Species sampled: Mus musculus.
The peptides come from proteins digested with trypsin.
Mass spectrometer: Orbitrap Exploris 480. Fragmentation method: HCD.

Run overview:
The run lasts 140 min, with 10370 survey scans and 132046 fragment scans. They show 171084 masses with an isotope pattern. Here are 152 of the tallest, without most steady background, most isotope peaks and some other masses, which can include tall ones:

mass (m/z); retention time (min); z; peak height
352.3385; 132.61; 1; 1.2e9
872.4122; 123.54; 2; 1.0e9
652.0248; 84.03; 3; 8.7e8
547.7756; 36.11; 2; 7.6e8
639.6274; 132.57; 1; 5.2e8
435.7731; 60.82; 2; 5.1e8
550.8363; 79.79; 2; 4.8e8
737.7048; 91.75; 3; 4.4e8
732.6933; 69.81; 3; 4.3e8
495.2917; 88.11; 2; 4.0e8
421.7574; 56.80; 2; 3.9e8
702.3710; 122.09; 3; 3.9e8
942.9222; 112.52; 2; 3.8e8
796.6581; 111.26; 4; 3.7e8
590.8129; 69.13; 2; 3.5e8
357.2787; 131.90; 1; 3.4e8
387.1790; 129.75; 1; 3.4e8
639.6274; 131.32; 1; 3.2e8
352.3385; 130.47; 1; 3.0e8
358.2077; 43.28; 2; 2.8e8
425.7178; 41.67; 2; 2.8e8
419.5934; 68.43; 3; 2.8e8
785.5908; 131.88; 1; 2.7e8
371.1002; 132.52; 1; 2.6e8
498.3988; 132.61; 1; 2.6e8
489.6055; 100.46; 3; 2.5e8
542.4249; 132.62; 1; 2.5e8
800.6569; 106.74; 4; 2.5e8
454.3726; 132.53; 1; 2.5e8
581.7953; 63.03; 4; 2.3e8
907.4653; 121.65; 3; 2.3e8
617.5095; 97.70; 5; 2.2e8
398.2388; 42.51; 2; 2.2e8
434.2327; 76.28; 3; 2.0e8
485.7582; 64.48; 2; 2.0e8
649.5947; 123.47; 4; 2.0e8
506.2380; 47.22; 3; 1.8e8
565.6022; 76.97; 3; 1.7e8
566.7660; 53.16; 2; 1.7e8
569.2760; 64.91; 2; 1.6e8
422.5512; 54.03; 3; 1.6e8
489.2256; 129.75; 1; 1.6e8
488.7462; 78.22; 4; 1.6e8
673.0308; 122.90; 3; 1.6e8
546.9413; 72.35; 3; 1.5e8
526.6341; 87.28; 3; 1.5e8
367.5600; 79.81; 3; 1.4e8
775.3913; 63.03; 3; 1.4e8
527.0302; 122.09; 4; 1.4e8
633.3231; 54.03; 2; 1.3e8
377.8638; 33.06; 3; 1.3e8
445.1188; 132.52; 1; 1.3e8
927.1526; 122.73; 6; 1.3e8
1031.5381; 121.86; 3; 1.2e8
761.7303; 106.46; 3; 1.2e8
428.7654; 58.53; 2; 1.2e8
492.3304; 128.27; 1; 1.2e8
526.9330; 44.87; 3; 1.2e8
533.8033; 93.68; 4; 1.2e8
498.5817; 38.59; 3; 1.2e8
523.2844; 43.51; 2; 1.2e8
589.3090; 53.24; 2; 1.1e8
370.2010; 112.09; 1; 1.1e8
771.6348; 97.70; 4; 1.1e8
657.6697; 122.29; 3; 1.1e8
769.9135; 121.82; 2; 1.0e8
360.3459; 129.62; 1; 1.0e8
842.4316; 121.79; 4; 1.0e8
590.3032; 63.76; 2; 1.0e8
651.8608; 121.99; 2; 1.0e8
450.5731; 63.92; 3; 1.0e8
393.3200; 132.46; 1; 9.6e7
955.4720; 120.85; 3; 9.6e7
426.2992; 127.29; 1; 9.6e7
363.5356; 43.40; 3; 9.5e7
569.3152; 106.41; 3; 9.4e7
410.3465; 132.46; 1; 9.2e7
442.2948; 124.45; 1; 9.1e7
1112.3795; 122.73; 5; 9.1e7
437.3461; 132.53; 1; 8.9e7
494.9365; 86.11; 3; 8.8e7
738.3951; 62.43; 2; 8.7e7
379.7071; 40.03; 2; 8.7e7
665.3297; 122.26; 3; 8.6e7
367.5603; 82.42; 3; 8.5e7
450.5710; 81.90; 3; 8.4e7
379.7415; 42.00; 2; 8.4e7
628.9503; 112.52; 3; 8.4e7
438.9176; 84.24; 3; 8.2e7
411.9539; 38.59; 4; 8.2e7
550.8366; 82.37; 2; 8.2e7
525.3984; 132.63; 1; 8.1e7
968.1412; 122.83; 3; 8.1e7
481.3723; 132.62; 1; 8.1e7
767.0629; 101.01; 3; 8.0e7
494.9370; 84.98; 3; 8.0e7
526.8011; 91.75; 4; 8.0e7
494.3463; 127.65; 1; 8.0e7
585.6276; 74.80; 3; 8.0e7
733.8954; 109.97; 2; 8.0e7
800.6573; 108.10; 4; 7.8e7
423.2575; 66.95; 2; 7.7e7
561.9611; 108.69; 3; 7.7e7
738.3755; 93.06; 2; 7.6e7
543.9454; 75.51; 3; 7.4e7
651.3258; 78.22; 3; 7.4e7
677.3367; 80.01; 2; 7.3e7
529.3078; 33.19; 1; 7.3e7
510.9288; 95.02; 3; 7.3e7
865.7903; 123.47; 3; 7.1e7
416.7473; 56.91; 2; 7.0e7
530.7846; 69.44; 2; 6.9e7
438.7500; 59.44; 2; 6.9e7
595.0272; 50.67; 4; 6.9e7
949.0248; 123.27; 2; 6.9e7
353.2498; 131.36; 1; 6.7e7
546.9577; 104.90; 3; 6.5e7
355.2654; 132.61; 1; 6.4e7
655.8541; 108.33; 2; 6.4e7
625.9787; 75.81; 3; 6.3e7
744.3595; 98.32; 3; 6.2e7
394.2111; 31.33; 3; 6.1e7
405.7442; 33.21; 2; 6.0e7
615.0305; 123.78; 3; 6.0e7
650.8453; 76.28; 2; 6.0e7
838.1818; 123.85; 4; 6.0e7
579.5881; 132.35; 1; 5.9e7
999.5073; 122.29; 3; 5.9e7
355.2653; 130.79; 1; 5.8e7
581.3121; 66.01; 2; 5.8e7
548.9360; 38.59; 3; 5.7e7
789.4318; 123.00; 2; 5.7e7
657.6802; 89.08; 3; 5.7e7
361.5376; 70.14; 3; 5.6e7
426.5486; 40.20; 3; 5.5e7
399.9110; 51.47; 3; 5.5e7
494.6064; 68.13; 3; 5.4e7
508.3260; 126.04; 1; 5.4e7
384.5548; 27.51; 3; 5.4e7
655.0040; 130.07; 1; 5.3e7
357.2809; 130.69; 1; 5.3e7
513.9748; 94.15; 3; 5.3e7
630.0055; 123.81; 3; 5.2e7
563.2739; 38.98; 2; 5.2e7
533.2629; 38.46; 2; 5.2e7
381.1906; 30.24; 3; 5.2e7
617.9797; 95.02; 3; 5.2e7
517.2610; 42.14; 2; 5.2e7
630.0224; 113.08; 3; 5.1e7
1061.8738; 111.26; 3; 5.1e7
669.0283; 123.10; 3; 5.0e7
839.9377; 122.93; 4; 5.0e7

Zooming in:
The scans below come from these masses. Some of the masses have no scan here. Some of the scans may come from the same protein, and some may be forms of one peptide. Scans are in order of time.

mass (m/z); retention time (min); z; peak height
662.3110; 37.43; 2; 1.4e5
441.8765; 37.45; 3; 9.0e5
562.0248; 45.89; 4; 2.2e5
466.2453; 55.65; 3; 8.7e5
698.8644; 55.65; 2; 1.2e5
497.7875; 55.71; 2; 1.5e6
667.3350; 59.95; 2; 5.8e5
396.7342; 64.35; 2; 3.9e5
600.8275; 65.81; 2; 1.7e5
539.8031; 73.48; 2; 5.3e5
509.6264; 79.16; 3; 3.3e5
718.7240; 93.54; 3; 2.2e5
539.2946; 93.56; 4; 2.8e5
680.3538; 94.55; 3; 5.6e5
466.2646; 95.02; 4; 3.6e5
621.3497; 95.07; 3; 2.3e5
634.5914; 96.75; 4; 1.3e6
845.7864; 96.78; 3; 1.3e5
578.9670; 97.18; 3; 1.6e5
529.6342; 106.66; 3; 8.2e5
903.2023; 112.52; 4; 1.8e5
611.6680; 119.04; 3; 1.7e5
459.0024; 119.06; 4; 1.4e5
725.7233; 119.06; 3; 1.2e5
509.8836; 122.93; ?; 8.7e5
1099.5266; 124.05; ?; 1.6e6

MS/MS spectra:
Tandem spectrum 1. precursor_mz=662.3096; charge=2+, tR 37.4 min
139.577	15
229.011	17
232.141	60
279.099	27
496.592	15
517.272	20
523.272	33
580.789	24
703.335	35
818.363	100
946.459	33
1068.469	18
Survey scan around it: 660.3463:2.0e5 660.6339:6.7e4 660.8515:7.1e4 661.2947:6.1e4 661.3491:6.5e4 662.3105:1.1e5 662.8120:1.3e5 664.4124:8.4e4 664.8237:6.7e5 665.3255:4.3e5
ID: YDVKDGEAVDGR, high
Marked peaks: 818.363 is y8+, 232.141 is y2+, 703.335 is y7+, 946.459 is y9+, 523.272 is y10++, 279.099 is b2+, 580.789 is y11++, 517.272 is y5+

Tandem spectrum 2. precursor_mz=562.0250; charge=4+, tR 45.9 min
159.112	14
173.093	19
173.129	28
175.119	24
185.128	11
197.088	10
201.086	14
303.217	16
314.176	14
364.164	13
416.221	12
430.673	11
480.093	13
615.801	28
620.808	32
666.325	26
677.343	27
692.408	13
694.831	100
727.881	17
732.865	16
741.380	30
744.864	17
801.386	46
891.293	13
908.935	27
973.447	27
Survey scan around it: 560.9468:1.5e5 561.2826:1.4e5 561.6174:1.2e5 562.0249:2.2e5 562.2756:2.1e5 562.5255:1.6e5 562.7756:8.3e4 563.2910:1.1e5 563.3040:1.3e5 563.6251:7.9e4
ID: VSLESQNVGTSTDRDHSGISR, fairly high
Marked peaks: 694.831 is y13++, 801.386 is y15++, 615.801 is y11++, 973.447 is y18++, 908.935 is y17++, 666.325 is y12++, 175.119 is y1+, 159.112 is a2+

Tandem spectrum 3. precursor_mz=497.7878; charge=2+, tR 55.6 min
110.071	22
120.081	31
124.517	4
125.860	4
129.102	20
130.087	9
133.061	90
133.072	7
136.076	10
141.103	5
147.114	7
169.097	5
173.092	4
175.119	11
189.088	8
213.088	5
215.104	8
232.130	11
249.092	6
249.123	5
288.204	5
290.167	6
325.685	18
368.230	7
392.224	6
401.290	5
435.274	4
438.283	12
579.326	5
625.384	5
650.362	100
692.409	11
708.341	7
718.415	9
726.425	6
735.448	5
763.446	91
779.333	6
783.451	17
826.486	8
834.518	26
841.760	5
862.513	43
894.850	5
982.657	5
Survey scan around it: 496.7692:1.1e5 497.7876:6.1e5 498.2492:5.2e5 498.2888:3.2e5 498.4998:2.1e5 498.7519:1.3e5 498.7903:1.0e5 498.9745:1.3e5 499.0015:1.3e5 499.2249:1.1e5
ID: APIRPDIVN, high
Marked peaks: 650.362 is b6+, 763.446 is b7+, 133.061 is y1+, 862.513 is b8+, 834.518 is a8+, 325.685 is b6++, 438.283 is b4+, 232.130 is y2+, 692.409 is internal PIRPDI, 826.486 is y7+, 215.104 is y2-NH3+, 141.103 is a2+, 213.088 is internal PD, 735.448 is a7+, 169.097 is b2+, 579.326 is internal PIRPD

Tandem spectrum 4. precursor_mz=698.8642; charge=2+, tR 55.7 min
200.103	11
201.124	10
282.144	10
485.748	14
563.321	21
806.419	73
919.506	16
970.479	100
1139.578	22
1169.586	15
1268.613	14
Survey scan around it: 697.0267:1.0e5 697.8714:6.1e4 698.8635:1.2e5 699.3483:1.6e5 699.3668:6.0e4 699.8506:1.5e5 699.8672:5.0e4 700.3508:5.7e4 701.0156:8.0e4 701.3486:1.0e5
ID: KEGYIPSNYVAR, fairly high
Marked peaks: 806.419 is y7+, 1139.578 is y10+, 919.506 is y8+, 1268.613 is y11+

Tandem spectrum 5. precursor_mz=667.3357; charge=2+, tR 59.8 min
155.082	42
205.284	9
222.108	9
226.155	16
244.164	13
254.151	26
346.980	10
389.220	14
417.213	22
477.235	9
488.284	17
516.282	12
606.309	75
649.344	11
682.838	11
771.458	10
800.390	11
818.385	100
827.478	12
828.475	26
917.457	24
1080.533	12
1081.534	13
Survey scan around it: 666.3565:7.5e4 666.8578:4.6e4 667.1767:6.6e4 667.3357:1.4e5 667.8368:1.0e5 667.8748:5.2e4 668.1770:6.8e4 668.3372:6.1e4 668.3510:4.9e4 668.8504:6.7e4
ID: GPVYVPDPTSSSK, fairly high
Marked peaks: 818.385 is y8+, 606.309 is y6+, 155.082 is b2+, 254.151 is b3+, 917.457 is y9+, 417.213 is b4+, 488.284 is a5+, 226.155 is a3+, 389.220 is a4+, 516.282 is b5+

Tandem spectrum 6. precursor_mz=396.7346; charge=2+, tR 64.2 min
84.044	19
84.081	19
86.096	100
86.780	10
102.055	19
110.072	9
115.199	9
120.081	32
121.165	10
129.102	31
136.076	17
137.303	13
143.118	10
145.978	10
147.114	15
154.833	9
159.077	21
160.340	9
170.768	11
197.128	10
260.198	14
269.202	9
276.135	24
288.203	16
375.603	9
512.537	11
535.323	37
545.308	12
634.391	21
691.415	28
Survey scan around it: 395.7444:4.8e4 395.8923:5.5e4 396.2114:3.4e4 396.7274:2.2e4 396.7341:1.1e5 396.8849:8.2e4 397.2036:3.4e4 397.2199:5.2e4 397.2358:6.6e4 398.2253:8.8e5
ID: TGVFQLK, fairly high
Marked peaks: 86.096 is Imm-L/I, 535.323 is y4+, 120.081 is Imm-F, 129.102 is y1-H2O+, 691.415 is y6+, 276.135 is internal FQ, 159.077 is b2+, 634.391 is y5+, 84.044 is Imm-Q-NH3, 84.081 is Imm-K-NH3, 147.114 is y1+, 260.198 is y2+

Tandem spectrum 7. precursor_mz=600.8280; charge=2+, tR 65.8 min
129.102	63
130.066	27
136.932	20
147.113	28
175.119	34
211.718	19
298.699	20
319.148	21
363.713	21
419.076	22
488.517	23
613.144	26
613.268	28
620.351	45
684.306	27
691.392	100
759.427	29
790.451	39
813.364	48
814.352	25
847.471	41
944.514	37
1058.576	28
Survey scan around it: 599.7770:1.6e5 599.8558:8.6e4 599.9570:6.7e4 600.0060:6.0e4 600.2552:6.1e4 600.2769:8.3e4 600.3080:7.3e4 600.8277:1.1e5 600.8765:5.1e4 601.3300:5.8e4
ID: AAGGPGVAFVQAR, high
Marked peaks: 691.392 is y6+, 620.351 is y5+, 847.471 is y8+, 790.451 is y7+, 944.514 is y9+, 175.119 is y1+, 1058.576 is y11+

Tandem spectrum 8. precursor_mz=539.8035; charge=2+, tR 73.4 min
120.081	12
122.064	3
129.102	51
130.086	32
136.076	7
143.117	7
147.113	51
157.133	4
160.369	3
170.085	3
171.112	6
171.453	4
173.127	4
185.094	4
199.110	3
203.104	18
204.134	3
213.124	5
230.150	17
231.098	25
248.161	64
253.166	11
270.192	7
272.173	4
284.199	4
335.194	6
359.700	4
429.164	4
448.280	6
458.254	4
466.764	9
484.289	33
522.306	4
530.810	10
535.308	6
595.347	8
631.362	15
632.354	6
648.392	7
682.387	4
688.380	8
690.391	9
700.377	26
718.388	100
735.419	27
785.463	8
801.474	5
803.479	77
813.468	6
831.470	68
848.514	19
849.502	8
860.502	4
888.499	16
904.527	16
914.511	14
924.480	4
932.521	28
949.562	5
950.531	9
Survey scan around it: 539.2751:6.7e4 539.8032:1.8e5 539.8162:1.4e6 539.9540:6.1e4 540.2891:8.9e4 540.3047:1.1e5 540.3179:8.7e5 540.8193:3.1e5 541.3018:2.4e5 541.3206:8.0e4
ID: TEISLSLTSK, high
Marked peaks: 718.388 is y7-NH3+, 831.470 is y8-NH3+, 147.113 is y1+, 129.102 is y1-H2O+, 130.086 is y1-NH3+, 735.419 is y7+, 231.098 is b2+, 848.514 is y8+, 203.104 is a2+, 631.362 is y6-NH3+, 648.392 is y6+, 448.280 is y4+, 535.308 is y5+, 335.194 is y3+, 359.700 is y7-NH3++

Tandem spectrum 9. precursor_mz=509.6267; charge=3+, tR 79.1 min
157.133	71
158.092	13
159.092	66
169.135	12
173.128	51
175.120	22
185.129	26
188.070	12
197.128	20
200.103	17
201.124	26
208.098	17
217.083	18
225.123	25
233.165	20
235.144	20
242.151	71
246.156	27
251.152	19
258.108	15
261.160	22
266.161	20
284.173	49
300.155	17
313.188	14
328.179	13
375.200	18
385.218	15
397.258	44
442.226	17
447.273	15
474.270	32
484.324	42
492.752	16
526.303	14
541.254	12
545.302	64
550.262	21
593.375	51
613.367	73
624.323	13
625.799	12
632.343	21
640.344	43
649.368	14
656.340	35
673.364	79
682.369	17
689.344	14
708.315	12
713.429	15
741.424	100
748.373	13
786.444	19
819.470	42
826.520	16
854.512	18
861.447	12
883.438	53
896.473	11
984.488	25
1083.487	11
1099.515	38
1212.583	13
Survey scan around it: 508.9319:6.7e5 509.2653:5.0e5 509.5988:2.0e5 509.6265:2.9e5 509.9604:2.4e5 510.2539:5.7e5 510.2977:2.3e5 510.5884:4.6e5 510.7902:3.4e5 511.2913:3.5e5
ID: RLTLEQLQAVEAR, high
Marked peaks: 741.424 is b6+, 673.364 is y6+, 613.367 is b5+, 545.302 is y5+, 484.324 is b4+, 656.340 is y6-NH3+, 474.270 is y4+, 246.156 is y2+, 175.120 is y1+, 786.444 is y7+, 854.512 is b7+, 375.200 is y3+, 300.155 is internal AVE, 826.520 is a7+, 713.429 is a6+, 385.218 is y7-NH3++, 158.092 is y1-NH3+, 328.179 is y6-H2O++
Probably co-isolated: LQALDTGWNELHK (3+, m/z 508.93): 242.151 is b2+, 284.173 is y2+, 313.188 is b3+, 397.258 is y3+, 640.344 is y5+, 883.438 is y7+, 984.488 is y8+, 1099.515 is y9+

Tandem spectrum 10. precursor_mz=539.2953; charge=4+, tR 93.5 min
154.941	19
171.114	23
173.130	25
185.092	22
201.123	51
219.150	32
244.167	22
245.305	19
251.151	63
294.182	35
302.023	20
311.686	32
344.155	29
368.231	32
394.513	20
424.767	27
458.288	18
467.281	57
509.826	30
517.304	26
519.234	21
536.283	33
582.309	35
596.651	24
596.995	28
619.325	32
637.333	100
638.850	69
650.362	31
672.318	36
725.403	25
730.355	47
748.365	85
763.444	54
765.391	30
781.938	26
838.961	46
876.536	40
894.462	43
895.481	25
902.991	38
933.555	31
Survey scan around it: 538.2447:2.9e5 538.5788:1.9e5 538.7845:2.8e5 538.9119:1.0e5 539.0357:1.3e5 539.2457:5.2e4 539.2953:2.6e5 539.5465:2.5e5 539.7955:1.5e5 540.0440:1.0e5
ID: LHDKGVLLGIDDLQTNQFK, high
Marked peaks: 637.333 is y5+, 748.365 is y6-NH3+, 638.850 is b12++, 251.151 is b2+, 467.281 is b9++, 763.444 is b7+, 876.536 is b8+, 294.182 is y2+, 536.283 is y4+, 619.325 is y5-H2O+, 650.362 is b6+, 933.555 is b9+, 765.391 is y6+, 344.155 is internal QTN, 171.114 is internal LG

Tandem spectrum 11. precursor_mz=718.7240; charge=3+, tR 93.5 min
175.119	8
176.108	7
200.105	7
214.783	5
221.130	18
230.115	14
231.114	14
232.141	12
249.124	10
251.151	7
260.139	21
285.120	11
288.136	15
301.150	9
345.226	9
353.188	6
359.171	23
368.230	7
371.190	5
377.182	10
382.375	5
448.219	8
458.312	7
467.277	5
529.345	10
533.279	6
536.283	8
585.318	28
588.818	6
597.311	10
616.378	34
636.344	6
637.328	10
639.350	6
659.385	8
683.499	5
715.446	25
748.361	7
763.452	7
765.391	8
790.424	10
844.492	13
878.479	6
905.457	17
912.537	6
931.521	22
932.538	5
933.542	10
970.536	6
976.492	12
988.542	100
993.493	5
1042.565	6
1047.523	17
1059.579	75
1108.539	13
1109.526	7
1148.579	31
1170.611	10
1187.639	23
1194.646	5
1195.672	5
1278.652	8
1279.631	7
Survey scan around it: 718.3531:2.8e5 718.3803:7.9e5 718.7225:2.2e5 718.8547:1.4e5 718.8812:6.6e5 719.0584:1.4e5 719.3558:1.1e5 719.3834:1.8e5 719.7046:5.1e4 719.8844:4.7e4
Same neutral mass as scan 10, at another charge and at about the same time. Recurring here: that scan's b2+, b7+, b9+, b9++, y4+, y5+ and y6+.
ID: LHDKGVLLGIDDLQTNQFK, fairly high
Marked peaks: 1108.539 is y9+, 976.492 is y8-NH3+, 637.328 is y5+, 933.542 is b9+, 765.391 is y6+, 536.283 is y4+, 1278.652 is y11+, 251.151 is b2+, 748.361 is y6-NH3+, 763.452 is b7+, 878.479 is y7+, 533.279 is b5-H2O+, 467.277 is b9++, 993.493 is y8+
Probably co-isolated: TWTAADMAAQITR (2+, m/z 718.35): 175.119 is y1+, 288.136 is b2+, 659.385 is y6+, 790.424 is y7+, 905.457 is y8+, 1047.523 is y10+, 1148.579 is y11+

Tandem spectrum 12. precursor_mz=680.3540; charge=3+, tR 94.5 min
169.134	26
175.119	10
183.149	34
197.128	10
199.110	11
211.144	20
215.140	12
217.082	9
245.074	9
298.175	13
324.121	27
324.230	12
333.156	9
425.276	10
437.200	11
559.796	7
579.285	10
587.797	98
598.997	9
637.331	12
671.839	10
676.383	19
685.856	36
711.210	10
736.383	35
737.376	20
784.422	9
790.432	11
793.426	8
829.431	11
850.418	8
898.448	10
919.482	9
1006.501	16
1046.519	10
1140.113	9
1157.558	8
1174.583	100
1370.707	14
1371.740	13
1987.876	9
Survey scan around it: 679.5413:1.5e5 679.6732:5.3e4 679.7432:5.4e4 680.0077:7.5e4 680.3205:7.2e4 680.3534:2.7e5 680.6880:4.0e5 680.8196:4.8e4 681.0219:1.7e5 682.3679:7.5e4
ID: EDPLLTPVPASENPFREK, high
Marked peaks: 1174.583 is y10+, 587.797 is y10++, 685.856 is y12++, 736.383 is y13++, 183.149 is internal PL-CO, 324.121 is b3-H2O+, 169.134 is internal PV-CO, 211.144 is internal PL, 676.383 is y5+, 1006.501 is y8+, 1370.707 is y12+, 298.175 is internal TPV, 324.230 is internal PLL, 637.331 is y11++, 215.140 is internal LT, 790.432 is y6+, 199.110 is internal TP, 437.200 is b4-H2O+, 579.285 is y10-NH3++, 197.128 is internal PV, 425.276 is internal PLLT, 598.997 is y16+++, 784.422 is y14-NH3++, 217.082 is a2+, 245.074 is b2+, 919.482 is y7+, 1157.558 is y10-NH3+

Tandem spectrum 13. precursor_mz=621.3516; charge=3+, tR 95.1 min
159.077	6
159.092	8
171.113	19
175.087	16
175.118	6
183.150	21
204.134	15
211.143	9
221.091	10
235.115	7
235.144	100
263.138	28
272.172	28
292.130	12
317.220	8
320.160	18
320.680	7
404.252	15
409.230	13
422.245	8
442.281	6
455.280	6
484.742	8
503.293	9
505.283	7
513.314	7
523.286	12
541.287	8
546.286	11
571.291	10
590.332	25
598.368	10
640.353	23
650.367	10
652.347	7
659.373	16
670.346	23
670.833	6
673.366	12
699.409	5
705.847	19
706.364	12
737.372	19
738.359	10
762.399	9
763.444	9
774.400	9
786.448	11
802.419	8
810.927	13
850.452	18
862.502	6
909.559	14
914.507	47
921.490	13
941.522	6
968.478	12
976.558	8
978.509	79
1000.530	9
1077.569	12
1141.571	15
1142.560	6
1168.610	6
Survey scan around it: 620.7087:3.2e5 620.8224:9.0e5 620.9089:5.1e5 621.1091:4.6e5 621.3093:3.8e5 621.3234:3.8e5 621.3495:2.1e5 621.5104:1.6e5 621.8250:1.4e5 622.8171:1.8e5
Against scan 3, the neutral mass is about 867.47 Da heavier. Shared peaks include scan 3's b6+ and b7+. Moved by the same mass: scan 3's y1+ to 1000.530 (y8+ here).
ID: APIRPDIVNFVHTNLR, fairly high
Marked peaks: 640.353 is y5+, 650.367 is b6+, 763.444 is b7+, 503.293 is y4+, 1000.530 is y8+, 976.558 is b9+, 320.680 is y5++, 175.118 is y1+
Probably co-isolated: VYGALM(ox)WSLGK (2+, m/z 620.82): 204.134 is y2+, 263.138 is b2+, 317.220 is y3+, 320.160 is b3+, 404.252 is y4+, 590.332 is y5+, 850.452 is y7+, 921.490 is y8+, 978.509 is y9+, 1141.571 is y10+

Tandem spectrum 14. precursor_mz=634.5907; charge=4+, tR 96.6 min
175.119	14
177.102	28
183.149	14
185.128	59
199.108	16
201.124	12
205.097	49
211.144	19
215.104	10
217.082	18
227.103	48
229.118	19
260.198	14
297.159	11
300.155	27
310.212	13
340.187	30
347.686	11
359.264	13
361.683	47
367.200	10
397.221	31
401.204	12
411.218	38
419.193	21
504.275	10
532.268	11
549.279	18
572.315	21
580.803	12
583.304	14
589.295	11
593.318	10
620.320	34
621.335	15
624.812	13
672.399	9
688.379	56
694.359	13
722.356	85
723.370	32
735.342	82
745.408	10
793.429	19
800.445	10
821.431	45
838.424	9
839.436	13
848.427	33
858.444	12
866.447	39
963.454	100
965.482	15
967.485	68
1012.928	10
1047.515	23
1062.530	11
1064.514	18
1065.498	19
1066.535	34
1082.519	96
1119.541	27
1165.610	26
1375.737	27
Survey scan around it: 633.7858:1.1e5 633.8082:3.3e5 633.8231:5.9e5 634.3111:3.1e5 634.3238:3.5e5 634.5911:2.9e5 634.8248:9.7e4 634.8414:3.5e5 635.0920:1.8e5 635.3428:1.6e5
ID: GHRIEEVPELPLVVEDKVEGYK, fairly high
Marked peaks: 722.356 is b6+, 967.485 is y8+, 688.379 is y12++, 361.683 is b6++, 821.431 is b7+, 411.218 is b7++, 1066.535 is y9+, 620.320 is b11-H2O++, 340.187 is internal PEL, 1375.737 is y12+, 1165.610 is y10+, 1047.515 is b9+, 572.315 is y15+++, 793.429 is a7+, 583.304 is y10++, 310.212 is internal PLV, 694.359 is a6+, 580.803 is b10++, 297.159 is b5++, 367.200 is y3+, 800.445 is y14-H2O++, 593.318 is b5+, 838.424 is y7+
Probably co-isolated: FGVDLDASTWR (2+, m/z 633.81): 175.119 is y1+, 205.097 is b2+, 419.193 is b4+, 549.279 is y4+, 735.342 is y6+, 848.427 is y7+, 963.454 is y8+, 1119.541 is y10+

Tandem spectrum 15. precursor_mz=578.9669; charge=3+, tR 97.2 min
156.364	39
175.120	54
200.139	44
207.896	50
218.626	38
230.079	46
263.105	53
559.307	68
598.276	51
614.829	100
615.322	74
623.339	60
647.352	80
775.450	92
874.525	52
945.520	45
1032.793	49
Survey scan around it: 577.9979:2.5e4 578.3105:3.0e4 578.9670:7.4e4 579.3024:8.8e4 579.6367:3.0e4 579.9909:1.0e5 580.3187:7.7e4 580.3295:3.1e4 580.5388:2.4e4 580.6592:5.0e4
ID: FDNIQGDAVKDLMLR, high
Marked peaks: 614.829 is y11-NH3++, 775.450 is y6+, 647.352 is y5+, 559.307 is y10++, 623.339 is y11++, 175.120 is y1+, 263.105 is b2+, 874.525 is y7+, 230.079 is internal DN

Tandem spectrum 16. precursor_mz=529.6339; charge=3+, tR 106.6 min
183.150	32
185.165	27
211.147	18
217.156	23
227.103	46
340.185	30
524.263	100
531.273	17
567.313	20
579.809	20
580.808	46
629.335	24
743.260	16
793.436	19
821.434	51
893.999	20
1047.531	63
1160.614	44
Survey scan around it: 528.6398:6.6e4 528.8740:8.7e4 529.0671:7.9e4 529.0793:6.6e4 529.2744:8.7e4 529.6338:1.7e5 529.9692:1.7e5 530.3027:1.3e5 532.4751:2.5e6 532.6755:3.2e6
Relative to scan 14, this peptide measures about 948.45 Da lighter. The peaks in common include that scan's b7+, b9+ and b10++. Moved by the same mass: scan 14's y10+ to 217.156 (y2+ here).
ID: GHRIEEVPELPLVV, fairly high
Marked peaks: 524.263 is b9++, 1047.531 is b9+, 821.434 is b7+, 227.103 is internal PE, 580.808 is b10++, 1160.614 is b10+, 183.150 is internal LP-CO, 629.335 is b11++, 217.156 is y2+, 793.436 is a7+, 211.147 is internal LP

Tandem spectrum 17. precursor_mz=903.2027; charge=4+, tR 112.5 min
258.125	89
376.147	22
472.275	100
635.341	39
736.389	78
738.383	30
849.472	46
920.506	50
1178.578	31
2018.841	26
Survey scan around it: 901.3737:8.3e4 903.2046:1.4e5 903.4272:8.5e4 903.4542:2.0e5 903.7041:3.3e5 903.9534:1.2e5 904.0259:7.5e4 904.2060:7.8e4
ID: AWVNQLETQTGEASKLPYDVTTEQALTYPEVK, low
Marked peaks: 472.275 is y4+, 258.125 is b2+, 736.389 is y6+, 920.506 is y8+, 849.472 is y7+, 635.341 is y5+

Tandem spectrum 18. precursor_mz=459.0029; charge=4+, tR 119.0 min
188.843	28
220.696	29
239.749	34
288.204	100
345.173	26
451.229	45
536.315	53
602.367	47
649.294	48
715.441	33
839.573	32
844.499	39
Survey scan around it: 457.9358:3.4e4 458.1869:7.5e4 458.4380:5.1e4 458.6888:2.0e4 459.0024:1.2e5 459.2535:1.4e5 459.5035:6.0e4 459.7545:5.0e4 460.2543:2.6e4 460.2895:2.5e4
ID: NKYQDILNEIAKDIR, fairly high
Marked peaks: 288.204 is y2+, 536.315 is y9++, 649.294 is b5+, 602.367 is y5+, 844.499 is y7+, 715.441 is y6+

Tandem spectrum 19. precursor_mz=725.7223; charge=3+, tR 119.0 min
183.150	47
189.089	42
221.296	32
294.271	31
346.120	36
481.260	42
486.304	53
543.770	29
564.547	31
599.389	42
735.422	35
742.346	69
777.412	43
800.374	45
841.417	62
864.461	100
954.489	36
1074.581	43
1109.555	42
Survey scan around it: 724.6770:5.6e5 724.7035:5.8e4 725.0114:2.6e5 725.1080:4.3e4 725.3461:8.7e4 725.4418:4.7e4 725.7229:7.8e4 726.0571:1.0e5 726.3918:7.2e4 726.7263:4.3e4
ID: LHAVVSQEPIFIVTEFM(ox)AK, fairly high
Marked peaks: 864.461 is b8+, 742.346 is y6+, 841.417 is y7+, 777.412 is y7-CH4SO+, 1074.581 is b10+, 481.260 is b9++, 954.489 is y8+, 735.422 is b7+

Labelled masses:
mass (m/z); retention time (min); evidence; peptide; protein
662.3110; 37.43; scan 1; YDVKDGEAVDGR; Iqgap2
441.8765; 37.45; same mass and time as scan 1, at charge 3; YDVKDGEAVDGR; Iqgap2
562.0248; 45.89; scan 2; VSLESQNVGTSTDRDHSGISR; Rin3
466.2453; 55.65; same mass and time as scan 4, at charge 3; KEGYIPSNYVAR; Hck
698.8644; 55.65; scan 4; KEGYIPSNYVAR; Hck
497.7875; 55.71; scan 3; APIRPDIVN; Rpl4
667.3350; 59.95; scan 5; GPVYVPDPTSSSK; Hck
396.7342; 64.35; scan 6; TGVFQLK; Lrrc57
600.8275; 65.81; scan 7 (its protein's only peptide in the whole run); AAGGPGVAFVQAR; Cln6 (rests on one peptide)
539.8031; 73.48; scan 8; TEISLSLTSK; Iqgap2
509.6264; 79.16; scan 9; RLTLEQLQAVEAR; Nudt16
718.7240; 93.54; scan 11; LHDKGVLLGIDDLQTNQFK; Iqgap2
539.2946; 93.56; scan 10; LHDKGVLLGIDDLQTNQFK; Iqgap2
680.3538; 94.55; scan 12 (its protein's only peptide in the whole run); EDPLLTPVPASENPFREK; Gng2 (rests on one peptide)
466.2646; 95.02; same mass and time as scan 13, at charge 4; APIRPDIVNFVHTNLR; Rpl4
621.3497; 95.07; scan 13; APIRPDIVNFVHTNLR; Rpl4
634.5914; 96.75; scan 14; GHRIEEVPELPLVVEDKVEGYK; Rpl4
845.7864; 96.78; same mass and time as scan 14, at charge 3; GHRIEEVPELPLVVEDKVEGYK; Rpl4
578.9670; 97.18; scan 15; FDNIQGDAVKDLMLR; Trappc12
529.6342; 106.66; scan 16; GHRIEEVPELPLVV; Rpl4
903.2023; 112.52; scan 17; AWVNQLETQTGEASKLPYDVTTEQALTYPEVK (uncertain); Iqgap2, if the peptide is right
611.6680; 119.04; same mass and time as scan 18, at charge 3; NKYQDILNEIAKDIR; Iqgap2
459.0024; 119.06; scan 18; NKYQDILNEIAKDIR; Iqgap2
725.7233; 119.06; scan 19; LHAVVSQEPIFIVTEFM(ox)AK; Hck
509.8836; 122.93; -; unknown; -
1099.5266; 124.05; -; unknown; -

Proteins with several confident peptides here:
- Scans 1, 8, 10, 11 and 18: 4 peptides of Ras GTPase-activating-like protein IQGAP2 (Iqgap2, Q3UQ44). These scans cover residues 1276-1297, 1391-1405 and 1486-1504 of its 1575 residues. Scan 17 may belong here too.
- Scans 3, 13, 14 and 16: 4 peptides of Large ribosomal subunit protein uL4 (Rpl4, Q9D8E6). These scans cover residues 30-45 and 141-162 of its 419 residues.
- Scans 4, 5 and 19: 3 peptides of Tyrosine-protein kinase HCK (Hck, P08103). These scans cover residues 47-59, 122-133 and 318-336 of its 524 residues.